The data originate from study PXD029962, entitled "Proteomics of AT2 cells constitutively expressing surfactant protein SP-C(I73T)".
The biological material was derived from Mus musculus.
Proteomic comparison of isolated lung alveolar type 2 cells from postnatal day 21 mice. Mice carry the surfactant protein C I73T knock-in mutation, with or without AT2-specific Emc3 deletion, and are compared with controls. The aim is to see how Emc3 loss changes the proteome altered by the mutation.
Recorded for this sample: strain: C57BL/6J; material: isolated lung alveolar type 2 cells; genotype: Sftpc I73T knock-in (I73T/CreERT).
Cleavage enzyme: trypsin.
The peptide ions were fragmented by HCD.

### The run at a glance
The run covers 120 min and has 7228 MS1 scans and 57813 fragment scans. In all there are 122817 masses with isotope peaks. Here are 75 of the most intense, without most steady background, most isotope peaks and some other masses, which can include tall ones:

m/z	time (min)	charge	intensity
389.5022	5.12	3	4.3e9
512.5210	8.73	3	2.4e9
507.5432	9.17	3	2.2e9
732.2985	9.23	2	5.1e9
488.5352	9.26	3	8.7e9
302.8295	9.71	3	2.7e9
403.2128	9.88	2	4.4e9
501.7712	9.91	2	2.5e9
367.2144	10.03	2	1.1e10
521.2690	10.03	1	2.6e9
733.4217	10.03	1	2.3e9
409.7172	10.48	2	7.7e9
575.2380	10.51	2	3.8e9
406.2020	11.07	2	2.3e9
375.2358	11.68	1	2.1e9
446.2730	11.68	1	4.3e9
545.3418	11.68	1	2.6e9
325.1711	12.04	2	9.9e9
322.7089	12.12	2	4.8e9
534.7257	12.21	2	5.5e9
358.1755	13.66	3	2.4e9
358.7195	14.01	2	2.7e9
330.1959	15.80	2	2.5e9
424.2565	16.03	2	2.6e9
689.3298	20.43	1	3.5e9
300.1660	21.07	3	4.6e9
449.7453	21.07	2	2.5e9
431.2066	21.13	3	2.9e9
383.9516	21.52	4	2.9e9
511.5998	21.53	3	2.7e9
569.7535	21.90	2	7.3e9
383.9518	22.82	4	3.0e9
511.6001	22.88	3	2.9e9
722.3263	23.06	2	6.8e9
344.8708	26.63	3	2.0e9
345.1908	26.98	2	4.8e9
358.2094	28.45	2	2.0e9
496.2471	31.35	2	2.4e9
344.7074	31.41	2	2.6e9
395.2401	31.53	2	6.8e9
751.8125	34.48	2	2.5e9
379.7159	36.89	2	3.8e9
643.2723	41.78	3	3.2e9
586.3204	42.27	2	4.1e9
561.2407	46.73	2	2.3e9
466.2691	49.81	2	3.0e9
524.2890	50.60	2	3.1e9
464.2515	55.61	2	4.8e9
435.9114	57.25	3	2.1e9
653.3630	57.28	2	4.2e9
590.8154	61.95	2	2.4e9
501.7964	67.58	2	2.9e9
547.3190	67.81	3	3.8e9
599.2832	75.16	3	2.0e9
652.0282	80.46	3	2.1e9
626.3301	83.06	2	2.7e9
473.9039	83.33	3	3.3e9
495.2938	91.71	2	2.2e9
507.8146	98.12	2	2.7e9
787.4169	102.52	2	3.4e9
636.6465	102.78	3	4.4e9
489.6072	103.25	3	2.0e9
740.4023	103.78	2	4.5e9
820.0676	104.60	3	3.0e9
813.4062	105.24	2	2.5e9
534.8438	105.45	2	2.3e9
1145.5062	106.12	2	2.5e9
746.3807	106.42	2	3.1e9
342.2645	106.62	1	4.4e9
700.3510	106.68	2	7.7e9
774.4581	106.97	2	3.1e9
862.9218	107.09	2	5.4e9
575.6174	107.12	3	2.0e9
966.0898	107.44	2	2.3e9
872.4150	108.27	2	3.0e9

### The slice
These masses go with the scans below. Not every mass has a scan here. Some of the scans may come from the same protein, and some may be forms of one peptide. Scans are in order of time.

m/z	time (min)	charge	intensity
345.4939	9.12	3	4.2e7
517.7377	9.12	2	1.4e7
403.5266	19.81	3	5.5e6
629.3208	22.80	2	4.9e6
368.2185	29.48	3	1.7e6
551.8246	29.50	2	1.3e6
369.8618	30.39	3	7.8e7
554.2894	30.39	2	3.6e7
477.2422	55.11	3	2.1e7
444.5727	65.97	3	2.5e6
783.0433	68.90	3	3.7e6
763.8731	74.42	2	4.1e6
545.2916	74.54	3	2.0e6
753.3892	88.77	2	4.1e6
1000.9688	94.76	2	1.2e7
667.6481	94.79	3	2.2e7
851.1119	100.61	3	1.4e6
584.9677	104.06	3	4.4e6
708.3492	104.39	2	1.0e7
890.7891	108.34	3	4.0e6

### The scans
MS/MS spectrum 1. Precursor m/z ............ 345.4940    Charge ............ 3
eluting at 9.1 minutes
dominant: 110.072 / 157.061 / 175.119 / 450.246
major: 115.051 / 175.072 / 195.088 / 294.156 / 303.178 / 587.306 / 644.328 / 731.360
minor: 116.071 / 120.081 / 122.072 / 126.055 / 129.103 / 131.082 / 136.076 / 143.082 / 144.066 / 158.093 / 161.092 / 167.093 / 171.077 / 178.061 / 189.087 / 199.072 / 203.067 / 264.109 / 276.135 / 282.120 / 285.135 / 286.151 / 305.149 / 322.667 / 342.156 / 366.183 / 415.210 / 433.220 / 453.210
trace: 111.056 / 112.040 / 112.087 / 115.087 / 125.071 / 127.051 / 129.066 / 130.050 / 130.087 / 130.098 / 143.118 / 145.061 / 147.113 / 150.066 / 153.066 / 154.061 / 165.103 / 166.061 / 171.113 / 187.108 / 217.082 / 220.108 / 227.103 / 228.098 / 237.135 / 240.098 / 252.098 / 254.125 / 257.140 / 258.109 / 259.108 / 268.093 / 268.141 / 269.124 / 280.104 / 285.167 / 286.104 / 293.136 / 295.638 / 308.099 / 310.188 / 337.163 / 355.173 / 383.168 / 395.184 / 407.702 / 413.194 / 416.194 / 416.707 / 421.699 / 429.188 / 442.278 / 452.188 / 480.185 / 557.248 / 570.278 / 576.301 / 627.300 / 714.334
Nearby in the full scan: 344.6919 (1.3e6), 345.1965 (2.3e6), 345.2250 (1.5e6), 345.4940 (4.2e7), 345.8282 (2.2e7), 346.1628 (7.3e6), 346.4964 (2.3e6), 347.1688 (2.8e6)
ID: SDTSGHFQR
Assignment confidence: 99%
Alternative assignments: -
From: Annexin A11 (Anxa11, P97384)
What each peak is:
175.119: y1
303.178: y2
450.246: y3
587.306: y4
294.156: y4++
644.328: y5
322.667: y5++
731.360: y6
366.183: y6++
416.707: y7++
203.067: b2
158.093: y1-NH3
285.167: y2-H2O
286.151: y2-NH3
433.220: y3-NH3
570.278: y4-NH3
627.300: y5-NH3
714.334: y6-NH3
407.702: y7-H2O++
286.104: b3-H2O
175.072: a2
127.051: internal SG-H2O
145.061: internal SG
161.092: internal TS-CO
167.093: internal GH-CO
171.077: internal TS-H2O
189.087: internal TS
195.088: internal GH
199.072: internal DT-H2O
217.082: internal DT
257.140: internal HF-CO
264.109: internal SGH-H2O
276.135: internal FQ
282.120: internal SGH
285.135: internal HF
342.156: internal GHF
383.168: internal TSGH
413.194: internal HFQ
429.188: internal SGHF
110.072: H immonium
112.087: R-NH3 immonium
120.081: F immonium

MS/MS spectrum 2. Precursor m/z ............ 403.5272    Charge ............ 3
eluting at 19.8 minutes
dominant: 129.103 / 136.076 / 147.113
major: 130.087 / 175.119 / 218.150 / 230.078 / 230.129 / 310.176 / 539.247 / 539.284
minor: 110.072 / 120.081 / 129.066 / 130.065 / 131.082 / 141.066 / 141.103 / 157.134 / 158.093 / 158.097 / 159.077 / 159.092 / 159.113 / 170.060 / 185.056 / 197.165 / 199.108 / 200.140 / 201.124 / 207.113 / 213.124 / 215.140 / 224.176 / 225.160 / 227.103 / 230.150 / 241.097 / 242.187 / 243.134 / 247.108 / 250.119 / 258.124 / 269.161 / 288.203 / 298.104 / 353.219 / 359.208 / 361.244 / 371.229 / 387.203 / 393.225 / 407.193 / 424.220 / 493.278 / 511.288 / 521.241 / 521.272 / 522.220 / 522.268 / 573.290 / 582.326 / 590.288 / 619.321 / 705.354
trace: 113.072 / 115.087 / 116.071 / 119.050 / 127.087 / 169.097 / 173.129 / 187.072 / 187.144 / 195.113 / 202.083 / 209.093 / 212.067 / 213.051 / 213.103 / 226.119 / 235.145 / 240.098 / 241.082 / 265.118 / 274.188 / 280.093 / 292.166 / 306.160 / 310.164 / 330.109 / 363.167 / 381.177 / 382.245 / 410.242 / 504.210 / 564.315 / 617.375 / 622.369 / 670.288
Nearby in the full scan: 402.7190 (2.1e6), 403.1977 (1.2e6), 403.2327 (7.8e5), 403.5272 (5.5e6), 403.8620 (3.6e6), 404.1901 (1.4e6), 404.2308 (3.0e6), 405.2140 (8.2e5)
ID: KLEE(-h2o)GMDNYK
Assignment confidence: 80%
Alternative assignments: KLE(-h2o)EGMDNYK, probability 5%
From: Glutathione S-transferase omega-1 (Gsto1, O09131)
What each peak is, assuming the first:
147.113: y1
310.176: y2
424.220: y3
539.247: y4
670.288: y5
242.187: b2
371.229: b3
539.284: b5
129.103: y1-H2O
130.087: y1-NH3
292.166: y2-H2O
407.193: y3-NH3
521.241: y4-H2O
522.220: y4-NH3
224.176: b2-H2O
225.160: b2-NH3
353.219: b3-H2O
521.272: b5-H2O
511.288: a5
280.093: internal EE(-h2o)G-H2O
298.104: internal EE(-h2o)G
136.076: Y immonium

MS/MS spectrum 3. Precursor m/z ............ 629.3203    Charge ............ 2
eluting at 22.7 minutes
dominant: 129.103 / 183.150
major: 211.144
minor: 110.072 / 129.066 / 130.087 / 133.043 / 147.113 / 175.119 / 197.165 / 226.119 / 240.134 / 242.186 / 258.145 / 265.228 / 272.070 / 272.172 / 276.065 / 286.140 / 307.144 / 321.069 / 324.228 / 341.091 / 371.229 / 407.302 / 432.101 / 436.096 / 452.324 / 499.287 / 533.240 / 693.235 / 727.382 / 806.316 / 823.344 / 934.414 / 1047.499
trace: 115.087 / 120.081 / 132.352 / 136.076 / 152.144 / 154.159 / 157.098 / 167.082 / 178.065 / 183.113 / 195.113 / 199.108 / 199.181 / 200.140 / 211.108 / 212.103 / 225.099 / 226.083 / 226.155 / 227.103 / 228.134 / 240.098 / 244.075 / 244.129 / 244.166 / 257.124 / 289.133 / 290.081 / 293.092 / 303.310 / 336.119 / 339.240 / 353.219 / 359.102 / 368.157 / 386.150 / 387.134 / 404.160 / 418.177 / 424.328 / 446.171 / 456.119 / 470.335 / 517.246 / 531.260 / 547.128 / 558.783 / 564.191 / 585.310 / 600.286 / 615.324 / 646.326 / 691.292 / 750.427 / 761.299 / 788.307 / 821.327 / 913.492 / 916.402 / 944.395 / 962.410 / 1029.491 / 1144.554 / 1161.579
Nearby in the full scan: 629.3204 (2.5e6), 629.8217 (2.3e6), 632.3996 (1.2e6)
ID: LNQQQLPEC(cam)K
Assignment confidence: 90%
Alternative assignments: -
From: 28S rRNA (uridine-N(3))-methyltransferase (Spout1, Q3UHX9)
What each peak is:
147.113: y1
307.144: y2
533.240: y4
646.326: y5
1144.554: y9
228.134: b2
129.103: y1-H2O
130.087: y1-NH3
289.133: y2-H2O
418.177: y3-H2O
211.108: b2-NH3
200.140: a2
133.043: C(cam) immonium

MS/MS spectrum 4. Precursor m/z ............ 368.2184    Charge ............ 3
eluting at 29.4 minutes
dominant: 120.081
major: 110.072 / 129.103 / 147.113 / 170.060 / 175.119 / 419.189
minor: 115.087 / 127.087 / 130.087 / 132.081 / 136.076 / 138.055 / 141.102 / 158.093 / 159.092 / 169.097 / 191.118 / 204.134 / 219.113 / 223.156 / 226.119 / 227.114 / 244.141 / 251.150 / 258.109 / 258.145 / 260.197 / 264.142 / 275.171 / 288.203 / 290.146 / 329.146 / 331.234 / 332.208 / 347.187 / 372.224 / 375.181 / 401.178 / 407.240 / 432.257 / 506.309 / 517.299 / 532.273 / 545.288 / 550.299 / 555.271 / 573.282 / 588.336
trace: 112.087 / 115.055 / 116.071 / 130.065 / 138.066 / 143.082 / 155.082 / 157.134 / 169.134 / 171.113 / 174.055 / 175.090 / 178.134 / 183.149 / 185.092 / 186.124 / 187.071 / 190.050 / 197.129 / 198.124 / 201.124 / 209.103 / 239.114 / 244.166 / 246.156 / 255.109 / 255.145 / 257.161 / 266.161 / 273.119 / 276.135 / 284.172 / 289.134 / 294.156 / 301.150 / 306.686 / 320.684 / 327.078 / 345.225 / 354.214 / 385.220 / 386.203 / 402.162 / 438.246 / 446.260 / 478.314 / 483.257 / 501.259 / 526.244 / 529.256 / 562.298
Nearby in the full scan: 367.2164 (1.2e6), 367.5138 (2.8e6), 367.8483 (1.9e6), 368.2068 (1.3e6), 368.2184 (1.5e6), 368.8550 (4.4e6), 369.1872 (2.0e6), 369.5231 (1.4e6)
ID: HLVGVPQPAGK
Assignment confidence: 99%
Alternative assignments: -
From: 24-hydroxycholesterol 7-alpha-hydroxylase (Cyp39a1, Q9JKJ9)
What each peak is:
147.113: y1
204.134: y2
275.171: y3
372.224: y4
251.150: b2
407.240: b4
506.309: b5
129.103: y1-H2O
130.087: y1-NH3
186.124: y2-H2O
257.161: y3-H2O
258.145: y3-NH3
354.214: y4-H2O
483.257: y5-NH3
332.208: b3-H2O
223.156: a2
478.314: a5
110.072: H immonium
Likely also present: SRMPTLEDR, 3+, precursor 368.85. Ions: y1 175.119, b2 244.141, y2 290.146, b3 375.181, y3 419.189, y4 532.273, b5 573.282

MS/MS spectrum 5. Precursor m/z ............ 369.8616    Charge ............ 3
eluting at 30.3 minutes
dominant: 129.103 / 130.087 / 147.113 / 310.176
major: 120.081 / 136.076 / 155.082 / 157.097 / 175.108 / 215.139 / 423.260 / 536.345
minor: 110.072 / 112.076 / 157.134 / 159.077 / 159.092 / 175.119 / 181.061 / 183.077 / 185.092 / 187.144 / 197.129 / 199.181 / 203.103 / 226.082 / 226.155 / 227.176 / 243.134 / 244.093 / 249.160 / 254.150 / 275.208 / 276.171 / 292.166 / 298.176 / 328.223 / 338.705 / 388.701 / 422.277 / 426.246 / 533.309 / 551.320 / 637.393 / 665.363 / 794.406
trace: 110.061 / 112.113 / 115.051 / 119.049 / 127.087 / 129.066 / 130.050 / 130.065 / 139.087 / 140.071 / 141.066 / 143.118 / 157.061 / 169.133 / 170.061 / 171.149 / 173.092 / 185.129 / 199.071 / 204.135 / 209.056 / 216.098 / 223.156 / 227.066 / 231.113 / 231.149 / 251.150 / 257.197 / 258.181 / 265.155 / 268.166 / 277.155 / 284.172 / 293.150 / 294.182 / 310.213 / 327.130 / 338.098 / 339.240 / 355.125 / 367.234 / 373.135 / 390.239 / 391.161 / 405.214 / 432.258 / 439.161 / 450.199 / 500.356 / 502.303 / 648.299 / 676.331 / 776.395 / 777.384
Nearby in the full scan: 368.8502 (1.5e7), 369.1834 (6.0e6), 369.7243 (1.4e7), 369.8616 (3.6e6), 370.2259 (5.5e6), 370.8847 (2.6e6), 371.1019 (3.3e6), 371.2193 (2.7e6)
ID: EALENEFKK
Assignment confidence: 99%
Alternative assignments: -
From: Glutathione S-transferase omega-1 (Gsto1, O09131)
What each peak is:
147.113: y1
275.208: y2
422.277: y3
551.320: y4
665.363: y5
794.406: y6
129.103: y1-H2O
130.087: y1-NH3
257.197: y2-H2O
258.181: y2-NH3
533.309: y4-H2O
776.395: y6-H2O
777.384: y6-NH3
388.701: y6-H2O++
183.077: b2-H2O
173.092: a2
355.125: internal ENE-H2O
373.135: internal ENE
391.161: internal NEF
405.214: internal EFK
120.081: F immonium

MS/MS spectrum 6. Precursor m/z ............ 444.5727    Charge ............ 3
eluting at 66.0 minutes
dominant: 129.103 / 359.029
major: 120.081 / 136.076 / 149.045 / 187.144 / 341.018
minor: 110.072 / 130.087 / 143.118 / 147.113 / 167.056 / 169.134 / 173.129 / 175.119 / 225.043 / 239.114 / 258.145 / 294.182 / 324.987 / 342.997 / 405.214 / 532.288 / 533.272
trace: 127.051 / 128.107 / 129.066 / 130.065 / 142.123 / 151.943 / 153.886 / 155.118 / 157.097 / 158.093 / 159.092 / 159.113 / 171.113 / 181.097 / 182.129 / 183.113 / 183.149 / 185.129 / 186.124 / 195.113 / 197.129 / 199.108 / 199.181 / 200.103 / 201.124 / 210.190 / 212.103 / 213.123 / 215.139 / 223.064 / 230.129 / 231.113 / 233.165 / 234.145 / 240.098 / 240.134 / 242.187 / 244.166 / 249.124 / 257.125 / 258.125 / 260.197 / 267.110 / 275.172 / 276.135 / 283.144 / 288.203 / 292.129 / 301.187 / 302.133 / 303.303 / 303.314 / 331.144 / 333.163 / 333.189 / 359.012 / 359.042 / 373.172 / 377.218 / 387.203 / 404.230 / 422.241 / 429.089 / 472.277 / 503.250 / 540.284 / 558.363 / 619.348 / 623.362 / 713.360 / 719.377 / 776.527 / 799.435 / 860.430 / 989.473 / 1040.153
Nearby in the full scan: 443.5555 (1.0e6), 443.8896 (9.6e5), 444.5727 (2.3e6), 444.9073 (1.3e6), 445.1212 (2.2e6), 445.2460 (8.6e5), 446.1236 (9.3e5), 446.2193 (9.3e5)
ID: TIKEFYQQFK
Assignment confidence: 99%
Alternative assignments: -
From: 24-hydroxycholesterol 7-alpha-hydroxylase (Cyp39a1, Q9JKJ9)
What each peak is:
147.113: y1
294.182: y2
422.241: y3
713.360: y5
860.430: y6
989.473: y7
215.139: b2
472.277: b4
619.348: b5
129.103: y1-H2O
130.087: y1-NH3
404.230: y3-H2O
405.214: y3-NH3
532.288: y4-H2O
533.272: y4-NH3
197.129: b2-H2O
187.144: a2
120.081: F immonium
136.076: Y immonium

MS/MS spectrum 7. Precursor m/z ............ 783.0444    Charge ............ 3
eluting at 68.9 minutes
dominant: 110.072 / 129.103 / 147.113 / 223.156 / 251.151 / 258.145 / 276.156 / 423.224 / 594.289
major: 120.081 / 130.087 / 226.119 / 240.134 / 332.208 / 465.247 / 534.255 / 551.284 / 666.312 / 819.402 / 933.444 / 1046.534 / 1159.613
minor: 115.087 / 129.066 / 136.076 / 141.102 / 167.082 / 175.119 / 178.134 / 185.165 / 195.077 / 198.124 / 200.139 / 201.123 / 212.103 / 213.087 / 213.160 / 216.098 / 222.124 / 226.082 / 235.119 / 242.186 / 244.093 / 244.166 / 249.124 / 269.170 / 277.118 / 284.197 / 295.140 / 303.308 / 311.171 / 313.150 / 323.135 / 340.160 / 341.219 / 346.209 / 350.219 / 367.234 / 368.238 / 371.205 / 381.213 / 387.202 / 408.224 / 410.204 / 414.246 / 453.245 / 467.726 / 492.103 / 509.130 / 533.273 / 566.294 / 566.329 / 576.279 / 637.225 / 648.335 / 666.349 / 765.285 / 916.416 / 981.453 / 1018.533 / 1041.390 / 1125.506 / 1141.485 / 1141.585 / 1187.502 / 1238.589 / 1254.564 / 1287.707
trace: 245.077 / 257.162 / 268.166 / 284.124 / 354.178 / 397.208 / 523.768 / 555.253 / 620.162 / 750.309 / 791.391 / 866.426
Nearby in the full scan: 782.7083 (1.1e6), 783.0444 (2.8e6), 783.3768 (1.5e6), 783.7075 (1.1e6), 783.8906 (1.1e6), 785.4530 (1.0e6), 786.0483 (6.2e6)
ID: no reliable match

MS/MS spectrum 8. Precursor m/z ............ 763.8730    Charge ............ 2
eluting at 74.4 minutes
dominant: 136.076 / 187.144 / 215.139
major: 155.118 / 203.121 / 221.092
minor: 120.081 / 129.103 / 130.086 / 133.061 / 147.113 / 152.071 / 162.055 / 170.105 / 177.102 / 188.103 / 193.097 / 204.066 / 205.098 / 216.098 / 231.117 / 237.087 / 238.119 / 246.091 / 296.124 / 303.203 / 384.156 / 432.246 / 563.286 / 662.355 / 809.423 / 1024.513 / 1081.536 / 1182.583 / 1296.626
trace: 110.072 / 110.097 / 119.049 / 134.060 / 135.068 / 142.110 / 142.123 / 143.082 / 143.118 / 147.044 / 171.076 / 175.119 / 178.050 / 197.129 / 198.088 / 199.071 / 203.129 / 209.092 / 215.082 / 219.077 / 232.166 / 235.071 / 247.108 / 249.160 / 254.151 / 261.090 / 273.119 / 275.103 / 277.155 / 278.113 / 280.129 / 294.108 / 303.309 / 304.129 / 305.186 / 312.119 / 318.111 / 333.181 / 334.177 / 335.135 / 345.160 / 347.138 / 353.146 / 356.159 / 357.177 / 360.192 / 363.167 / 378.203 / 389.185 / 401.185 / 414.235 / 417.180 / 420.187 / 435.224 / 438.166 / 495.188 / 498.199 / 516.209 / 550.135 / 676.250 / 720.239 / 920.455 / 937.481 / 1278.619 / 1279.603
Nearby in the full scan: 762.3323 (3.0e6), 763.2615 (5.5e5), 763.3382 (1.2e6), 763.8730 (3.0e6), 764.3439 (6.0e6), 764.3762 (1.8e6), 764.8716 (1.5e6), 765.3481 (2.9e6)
ID: VMNTGSQFVMEGVK
Assignment confidence: 99%
Alternative assignments: -
From: Sec1 family domain-containing protein 1 (Scfd1, Q8BRF7)
What each peak is:
147.113: y1
303.203: y3
432.246: y4
563.286: y5
662.355: y6
809.423: y7
937.481: y8
1024.513: y9
1081.536: y10
1182.583: y11
1296.626: y12
231.117: b2
345.160: b3
129.103: y1-H2O
130.086: y1-NH3
414.235: y4-H2O
920.455: y8-NH3
1278.619: y12-H2O
1279.603: y12-NH3
203.121: a2
273.119: internal NTG
318.111: internal MEG
347.138: internal MNT
363.167: internal SQF
417.180: internal VMEG
420.187: internal GSQF
120.081: F immonium

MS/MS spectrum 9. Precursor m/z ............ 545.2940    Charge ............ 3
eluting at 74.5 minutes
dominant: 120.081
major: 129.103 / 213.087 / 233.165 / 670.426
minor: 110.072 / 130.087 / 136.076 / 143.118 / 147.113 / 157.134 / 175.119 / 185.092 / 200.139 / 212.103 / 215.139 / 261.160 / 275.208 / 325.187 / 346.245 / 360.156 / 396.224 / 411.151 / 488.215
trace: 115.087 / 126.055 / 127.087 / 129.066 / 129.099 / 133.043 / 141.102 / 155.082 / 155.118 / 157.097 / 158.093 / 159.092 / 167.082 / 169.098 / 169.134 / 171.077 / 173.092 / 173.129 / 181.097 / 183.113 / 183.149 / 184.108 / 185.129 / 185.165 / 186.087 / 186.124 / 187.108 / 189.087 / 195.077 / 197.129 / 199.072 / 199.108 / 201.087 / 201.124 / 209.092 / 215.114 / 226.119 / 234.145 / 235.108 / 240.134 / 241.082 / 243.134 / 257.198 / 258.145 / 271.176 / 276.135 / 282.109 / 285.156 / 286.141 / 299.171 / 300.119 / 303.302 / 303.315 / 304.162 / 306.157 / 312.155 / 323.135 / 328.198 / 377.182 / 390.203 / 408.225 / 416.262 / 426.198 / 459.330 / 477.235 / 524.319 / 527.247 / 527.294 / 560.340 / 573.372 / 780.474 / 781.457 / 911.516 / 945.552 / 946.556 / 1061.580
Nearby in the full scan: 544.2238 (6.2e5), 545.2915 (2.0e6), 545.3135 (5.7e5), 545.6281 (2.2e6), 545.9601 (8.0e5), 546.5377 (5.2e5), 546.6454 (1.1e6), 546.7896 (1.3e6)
ID: FLESPDFQPNIAKK
Assignment confidence: 99%
Alternative assignments: -
From: Serine/threonine-protein phosphatase 2A 56 kDa regulatory subunit (Ppp2r5d, Q7TNL5)
What each peak is:
147.113: y1
275.208: y2
346.245: y3
459.330: y4
573.372: y5
670.426: y6
945.552: y8
261.160: b2
390.203: b3
477.235: b4
129.103: y1-H2O
130.087: y1-NH3
257.198: y2-H2O
781.457: y7-NH3
233.165: a2
282.109: internal SPD-H2O
299.171: internal NIA
300.119: internal SPD
325.187: internal PNI
360.156: internal PDF
396.224: internal PNIA
488.215: internal PDFQ
524.319: internal PNIAK
120.081: F immonium

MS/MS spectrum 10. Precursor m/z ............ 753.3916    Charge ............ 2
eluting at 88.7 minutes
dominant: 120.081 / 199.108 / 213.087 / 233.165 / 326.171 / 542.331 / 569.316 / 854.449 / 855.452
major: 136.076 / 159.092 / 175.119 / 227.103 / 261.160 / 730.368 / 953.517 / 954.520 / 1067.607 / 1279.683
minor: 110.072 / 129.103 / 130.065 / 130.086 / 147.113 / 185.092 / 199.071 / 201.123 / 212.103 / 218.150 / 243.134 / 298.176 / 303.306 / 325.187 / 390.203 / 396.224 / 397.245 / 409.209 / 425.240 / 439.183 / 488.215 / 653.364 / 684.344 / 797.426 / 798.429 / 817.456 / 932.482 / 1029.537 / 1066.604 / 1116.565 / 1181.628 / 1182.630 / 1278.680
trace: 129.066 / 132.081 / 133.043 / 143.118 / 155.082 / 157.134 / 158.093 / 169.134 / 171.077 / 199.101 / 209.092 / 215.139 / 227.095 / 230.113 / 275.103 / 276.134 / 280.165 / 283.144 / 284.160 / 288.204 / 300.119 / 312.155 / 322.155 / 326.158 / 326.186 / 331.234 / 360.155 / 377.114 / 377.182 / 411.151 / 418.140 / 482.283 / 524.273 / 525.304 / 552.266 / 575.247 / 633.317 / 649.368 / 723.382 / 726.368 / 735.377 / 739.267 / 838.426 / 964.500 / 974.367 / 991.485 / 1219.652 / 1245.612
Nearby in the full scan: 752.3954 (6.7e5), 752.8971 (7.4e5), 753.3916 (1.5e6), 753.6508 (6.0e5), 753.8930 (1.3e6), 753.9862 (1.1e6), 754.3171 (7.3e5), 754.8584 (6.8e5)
Compared with scan 9, the neutral mass is about 128.09 Da lighter. Recurring here: scan 9's b2, b3 and y1. Moved by the same mass: scan 9's y3 to 218.150 (y2 here), y4 to 331.234 (y3 here), y6 to 542.331 (y5 here), y8 to 817.456 (y7 here).
ID: FLESPDFQPNIAK
Assignment confidence: 99%
Alternative assignments: -
From: Serine/threonine-protein phosphatase 2A 56 kDa regulatory subunit (Ppp2r5d, Q7TNL5)
What each peak is:
147.113: y1
218.150: y2
331.234: y3
542.331: y5
817.456: y7
932.482: y8
1029.537: y9
1116.565: y10
1245.612: y11
261.160: b2
390.203: b3
129.103: y1-H2O
130.086: y1-NH3
201.123: y2-NH3
525.304: y5-NH3
653.364: y6-NH3
233.165: a2
300.119: internal SPD
325.187: internal PNI
360.155: internal PDF
396.224: internal PNIA
488.215: internal PDFQ
120.081: F immonium

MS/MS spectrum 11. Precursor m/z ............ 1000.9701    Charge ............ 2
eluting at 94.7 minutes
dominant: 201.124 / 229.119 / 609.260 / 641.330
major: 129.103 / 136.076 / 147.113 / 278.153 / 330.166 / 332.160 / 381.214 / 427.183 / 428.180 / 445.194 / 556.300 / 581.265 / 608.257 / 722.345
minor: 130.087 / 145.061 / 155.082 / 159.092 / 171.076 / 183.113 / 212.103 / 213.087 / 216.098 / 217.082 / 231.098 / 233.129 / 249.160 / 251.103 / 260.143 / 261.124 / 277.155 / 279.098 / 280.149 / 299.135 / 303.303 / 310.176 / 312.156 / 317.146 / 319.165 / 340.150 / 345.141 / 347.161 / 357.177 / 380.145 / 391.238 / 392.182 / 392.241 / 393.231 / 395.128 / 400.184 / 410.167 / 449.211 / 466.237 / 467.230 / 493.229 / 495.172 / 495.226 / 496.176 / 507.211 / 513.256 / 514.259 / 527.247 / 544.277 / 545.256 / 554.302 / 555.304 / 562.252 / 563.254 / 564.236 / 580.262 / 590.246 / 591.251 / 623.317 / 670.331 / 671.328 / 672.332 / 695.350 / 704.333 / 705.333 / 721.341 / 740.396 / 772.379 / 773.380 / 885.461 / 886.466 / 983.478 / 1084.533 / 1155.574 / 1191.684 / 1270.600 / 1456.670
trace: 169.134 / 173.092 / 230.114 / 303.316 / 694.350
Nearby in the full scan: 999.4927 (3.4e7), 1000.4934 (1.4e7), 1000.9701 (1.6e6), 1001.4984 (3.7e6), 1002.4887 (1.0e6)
ID: SGATEVWDASQEVPYAYK
Assignment confidence: 99%
Alternative assignments: -
From: Acidic mammalian chitinase (Chia, Q91XA9)
What each peak is:
147.113: y1
310.176: y2
381.214: y3
544.277: y4
641.330: y5
740.396: y6
1084.533: y9
1155.574: y10
1270.600: y11
1456.670: y12
145.061: b2
216.098: b3
317.146: b4
545.256: b6
129.103: y1-H2O
130.087: y1-NH3
299.135: b4-H2O
428.180: b5-H2O
527.247: b6-H2O
212.103: internal GAT-H2O
230.114: internal GAT
312.156: internal TEV-H2O
330.166: internal TEV
332.160: internal PYA
345.141: internal SQE
357.177: internal QEV
495.226: internal PYAY
136.076: Y immonium
159.092: W immonium

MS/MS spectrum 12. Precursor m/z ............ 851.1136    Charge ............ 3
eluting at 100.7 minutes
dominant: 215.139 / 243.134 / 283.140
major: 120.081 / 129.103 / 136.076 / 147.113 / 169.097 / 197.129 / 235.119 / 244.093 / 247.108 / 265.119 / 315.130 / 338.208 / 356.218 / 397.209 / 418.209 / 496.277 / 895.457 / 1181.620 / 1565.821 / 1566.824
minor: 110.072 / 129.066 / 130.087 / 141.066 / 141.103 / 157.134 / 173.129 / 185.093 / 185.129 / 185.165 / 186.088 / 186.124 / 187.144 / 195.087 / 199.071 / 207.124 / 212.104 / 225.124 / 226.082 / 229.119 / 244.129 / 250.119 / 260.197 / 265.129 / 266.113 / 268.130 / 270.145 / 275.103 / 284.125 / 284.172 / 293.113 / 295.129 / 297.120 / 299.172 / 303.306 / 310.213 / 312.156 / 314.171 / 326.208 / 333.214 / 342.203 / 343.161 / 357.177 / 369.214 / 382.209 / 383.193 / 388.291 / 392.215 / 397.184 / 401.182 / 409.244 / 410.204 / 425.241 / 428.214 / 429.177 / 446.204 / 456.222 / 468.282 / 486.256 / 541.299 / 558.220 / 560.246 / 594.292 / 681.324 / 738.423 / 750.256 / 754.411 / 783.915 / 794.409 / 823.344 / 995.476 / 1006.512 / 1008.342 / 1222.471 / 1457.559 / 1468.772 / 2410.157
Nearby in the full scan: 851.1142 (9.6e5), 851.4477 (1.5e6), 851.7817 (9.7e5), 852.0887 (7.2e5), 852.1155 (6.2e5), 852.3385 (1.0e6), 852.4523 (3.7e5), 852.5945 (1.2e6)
ID: ELLANPANYPSTVTK(cam)TLSC(cam)TSVK
Assignment confidence: 75%
Alternative assignments: -
From: Resistin-like alpha (Retnla, Q9EP95), if the peptide is right
What each peak is:
147.113: y1
333.214: y3
594.292: y5
681.324: y6
794.409: y7
895.457: y8
1181.620: y10
1468.772: y13
1565.821: y14
243.134: b2
356.218: b3
541.299: b5
129.103: y1-H2O
130.087: y1-NH3
225.124: b2-H2O
338.208: b3-H2O
409.244: b4-H2O
215.139: a2
283.140: internal ANP
299.172: internal LAN
397.184: internal NPAN
446.204: internal PANY
486.256: internal PSTVT
136.076: Y immonium
1566.824: y14 isotope

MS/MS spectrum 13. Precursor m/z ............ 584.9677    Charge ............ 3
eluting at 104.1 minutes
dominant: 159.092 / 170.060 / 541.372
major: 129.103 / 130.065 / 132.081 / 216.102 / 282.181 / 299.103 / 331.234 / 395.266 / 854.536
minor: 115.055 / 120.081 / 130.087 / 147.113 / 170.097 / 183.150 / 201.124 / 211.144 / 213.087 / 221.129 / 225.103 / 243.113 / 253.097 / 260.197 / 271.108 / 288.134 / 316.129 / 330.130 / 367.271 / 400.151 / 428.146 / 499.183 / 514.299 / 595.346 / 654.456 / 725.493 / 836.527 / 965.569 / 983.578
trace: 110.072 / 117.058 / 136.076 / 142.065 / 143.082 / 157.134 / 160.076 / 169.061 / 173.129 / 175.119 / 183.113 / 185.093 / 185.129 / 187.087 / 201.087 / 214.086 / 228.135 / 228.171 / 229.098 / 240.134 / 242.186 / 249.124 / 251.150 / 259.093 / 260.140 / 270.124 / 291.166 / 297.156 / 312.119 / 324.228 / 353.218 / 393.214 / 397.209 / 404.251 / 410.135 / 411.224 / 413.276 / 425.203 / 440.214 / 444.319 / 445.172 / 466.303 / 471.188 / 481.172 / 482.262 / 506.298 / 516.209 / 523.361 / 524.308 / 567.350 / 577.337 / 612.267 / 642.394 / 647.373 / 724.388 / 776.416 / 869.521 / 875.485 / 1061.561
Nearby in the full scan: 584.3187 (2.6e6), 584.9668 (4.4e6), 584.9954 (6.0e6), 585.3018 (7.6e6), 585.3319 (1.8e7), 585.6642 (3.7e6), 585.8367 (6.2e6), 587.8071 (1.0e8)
ID: EGGVTFTWVEKDISGK
Assignment confidence: 99%
Alternative assignments: -
From: Signal transducer and activator of transcription 3 (Stat3, P42227)
What each peak is:
147.113: y1
291.166: y3
404.251: y4
260.140: y5++
647.373: y6
776.416: y7
875.485: y8
1061.561: y9
129.103: y1-H2O
130.087: y1-NH3
169.061: b2-H2O
120.081: F immonium
159.092: W immonium

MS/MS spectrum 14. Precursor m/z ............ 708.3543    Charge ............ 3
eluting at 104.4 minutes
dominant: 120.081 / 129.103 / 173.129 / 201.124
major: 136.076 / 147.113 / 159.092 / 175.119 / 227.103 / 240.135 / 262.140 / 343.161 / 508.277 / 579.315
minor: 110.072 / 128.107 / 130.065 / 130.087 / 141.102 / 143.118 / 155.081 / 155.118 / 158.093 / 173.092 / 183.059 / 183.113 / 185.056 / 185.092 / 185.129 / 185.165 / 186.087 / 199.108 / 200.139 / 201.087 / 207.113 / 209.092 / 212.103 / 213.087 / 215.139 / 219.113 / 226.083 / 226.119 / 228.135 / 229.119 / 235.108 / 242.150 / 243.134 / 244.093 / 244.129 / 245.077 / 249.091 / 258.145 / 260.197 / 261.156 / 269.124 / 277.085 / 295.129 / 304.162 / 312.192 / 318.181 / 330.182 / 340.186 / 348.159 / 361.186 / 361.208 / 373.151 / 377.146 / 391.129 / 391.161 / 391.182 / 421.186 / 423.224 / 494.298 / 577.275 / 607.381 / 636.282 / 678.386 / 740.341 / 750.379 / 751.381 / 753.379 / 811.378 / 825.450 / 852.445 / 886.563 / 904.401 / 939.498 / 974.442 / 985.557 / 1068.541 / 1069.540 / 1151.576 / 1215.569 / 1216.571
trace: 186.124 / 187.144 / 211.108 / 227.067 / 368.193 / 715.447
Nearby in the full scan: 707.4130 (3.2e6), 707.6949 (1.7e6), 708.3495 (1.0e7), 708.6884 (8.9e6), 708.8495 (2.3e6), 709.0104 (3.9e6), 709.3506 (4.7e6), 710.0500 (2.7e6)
ID: KAFC(cam)EPGNVENNGVLSFIK
Assignment confidence: 80%
Alternative assignments: -
From: Tyrosine--tRNA ligase, cytoplasmic (Yars1, Q91WQ3), if the peptide is right
What each peak is:
147.113: y1
260.197: y2
494.298: y4
607.381: y5
200.139: b2
636.282: b5
904.401: b8
129.103: y1-H2O
130.087: y1-NH3
183.113: b2-NH3
330.182: b3-NH3
120.081: F immonium

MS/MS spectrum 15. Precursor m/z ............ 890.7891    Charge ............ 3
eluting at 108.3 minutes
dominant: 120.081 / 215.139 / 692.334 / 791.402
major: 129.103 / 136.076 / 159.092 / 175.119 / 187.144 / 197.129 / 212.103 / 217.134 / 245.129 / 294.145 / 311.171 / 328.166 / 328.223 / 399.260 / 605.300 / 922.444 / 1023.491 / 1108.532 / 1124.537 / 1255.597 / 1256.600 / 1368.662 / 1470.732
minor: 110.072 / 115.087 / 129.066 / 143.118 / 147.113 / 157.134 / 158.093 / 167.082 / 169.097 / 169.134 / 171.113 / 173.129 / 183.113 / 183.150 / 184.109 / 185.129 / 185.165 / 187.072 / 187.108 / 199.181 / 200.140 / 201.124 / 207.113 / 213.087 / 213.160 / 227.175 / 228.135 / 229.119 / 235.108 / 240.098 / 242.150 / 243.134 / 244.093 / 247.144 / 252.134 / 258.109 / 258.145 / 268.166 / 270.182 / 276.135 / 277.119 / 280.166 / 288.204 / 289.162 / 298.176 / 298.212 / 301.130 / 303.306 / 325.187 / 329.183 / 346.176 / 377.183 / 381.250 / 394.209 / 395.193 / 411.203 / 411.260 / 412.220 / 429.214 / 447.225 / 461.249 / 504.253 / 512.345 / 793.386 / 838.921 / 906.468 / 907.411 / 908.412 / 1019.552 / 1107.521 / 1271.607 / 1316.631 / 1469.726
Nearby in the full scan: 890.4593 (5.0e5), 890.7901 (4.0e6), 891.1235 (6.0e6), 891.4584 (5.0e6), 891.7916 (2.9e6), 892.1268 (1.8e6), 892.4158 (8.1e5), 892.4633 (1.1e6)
ID: TLLAIGGWNFGTAPFTTMVSTSQNR
Assignment confidence: 99%
Alternative assignments: -
From: Acidic mammalian chitinase (Chia, Q91XA9)
What each peak is:
175.119: y1
289.162: y2
504.253: y4
605.300: y5
692.334: y6
791.402: y7
922.444: y8
1023.491: y9
1124.537: y10
1271.607: y11
1368.662: y12
215.139: b2
328.223: b3
399.260: b4
512.345: b5
158.093: y1-NH3
294.145: y5-H2O++
1107.521: y10-NH3
197.129: b2-H2O
381.250: b4-H2O
187.144: a2
143.118: internal IG-CO
157.134: internal LA-CO
169.097: internal AP
171.113: internal IG
185.129: internal LA
187.108: internal VS
199.181: internal LL-CO
217.134: internal PF-CO
227.175: internal LL
228.135: internal IGG
242.150: internal AIG
245.129: internal PF
298.212: internal LLA
301.130: internal WN
328.166: internal PFT-H2O
346.176: internal PFT
377.183: internal FGTA
447.225: internal PFTT
120.081: F immonium
159.092: W immonium

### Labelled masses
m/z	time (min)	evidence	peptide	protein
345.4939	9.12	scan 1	SDTSGHFQR	Anxa11
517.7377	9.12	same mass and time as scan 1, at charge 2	SDTSGHFQR	Anxa11
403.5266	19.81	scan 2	KLEE(-h2o)GMDNYK (site uncertain)	Gsto1
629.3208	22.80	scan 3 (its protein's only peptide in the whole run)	LNQQQLPEC(cam)K	Spout1 (rests on one peptide)
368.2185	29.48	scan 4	HLVGVPQPAGK	Cyp39a1
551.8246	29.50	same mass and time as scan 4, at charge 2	HLVGVPQPAGK	Cyp39a1
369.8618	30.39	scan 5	EALENEFKK	Gsto1
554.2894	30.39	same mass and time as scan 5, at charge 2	EALENEFKK	Gsto1
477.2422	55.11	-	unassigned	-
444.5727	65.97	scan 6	TIKEFYQQFK	Cyp39a1
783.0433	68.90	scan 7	unassigned	-
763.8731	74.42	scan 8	VMNTGSQFVMEGVK	Scfd1
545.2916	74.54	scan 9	FLESPDFQPNIAKK	Ppp2r5d
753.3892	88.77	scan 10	FLESPDFQPNIAK	Ppp2r5d
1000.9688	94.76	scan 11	SGATEVWDASQEVPYAYK	Chia
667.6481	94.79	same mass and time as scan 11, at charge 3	SGATEVWDASQEVPYAYK	Chia
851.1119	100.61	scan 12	ELLANPANYPSTVTK(cam)TLSC(cam)TSVK (uncertain)	Retnla, if the peptide is right
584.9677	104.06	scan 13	EGGVTFTWVEKDISGK	Stat3
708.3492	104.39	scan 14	KAFC(cam)EPGNVENNGVLSFIK (uncertain)	Yars1, if the peptide is right
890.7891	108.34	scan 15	TLLAIGGWNFGTAPFTTMVSTSQNR	Chia

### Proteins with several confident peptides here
- Scans 2 and 5: 2 peptides of Glutathione S-transferase omega-1 (Gsto1, O09131). These scans cover residues 144-161 of its 240 residues.
- Scans 4 and 6: 2 peptides of 24-hydroxycholesterol 7-alpha-hydroxylase (Cyp39a1, Q9JKJ9). These scans cover residues 189-198 and 451-461 of its 470 residues.
- Scans 9 and 10: 2 peptides of Serine/threonine-protein phosphatase 2A 56 kDa regulatory subunit (Ppp2r5d, Q7TNL5). These scans cover residues 213-226 of its 595 residues.
- Scans 11 and 15: 2 peptides of Acidic mammalian chitinase (Chia, Q91XA9). These scans cover residues 92-116 and 312-329 of its 473 residues.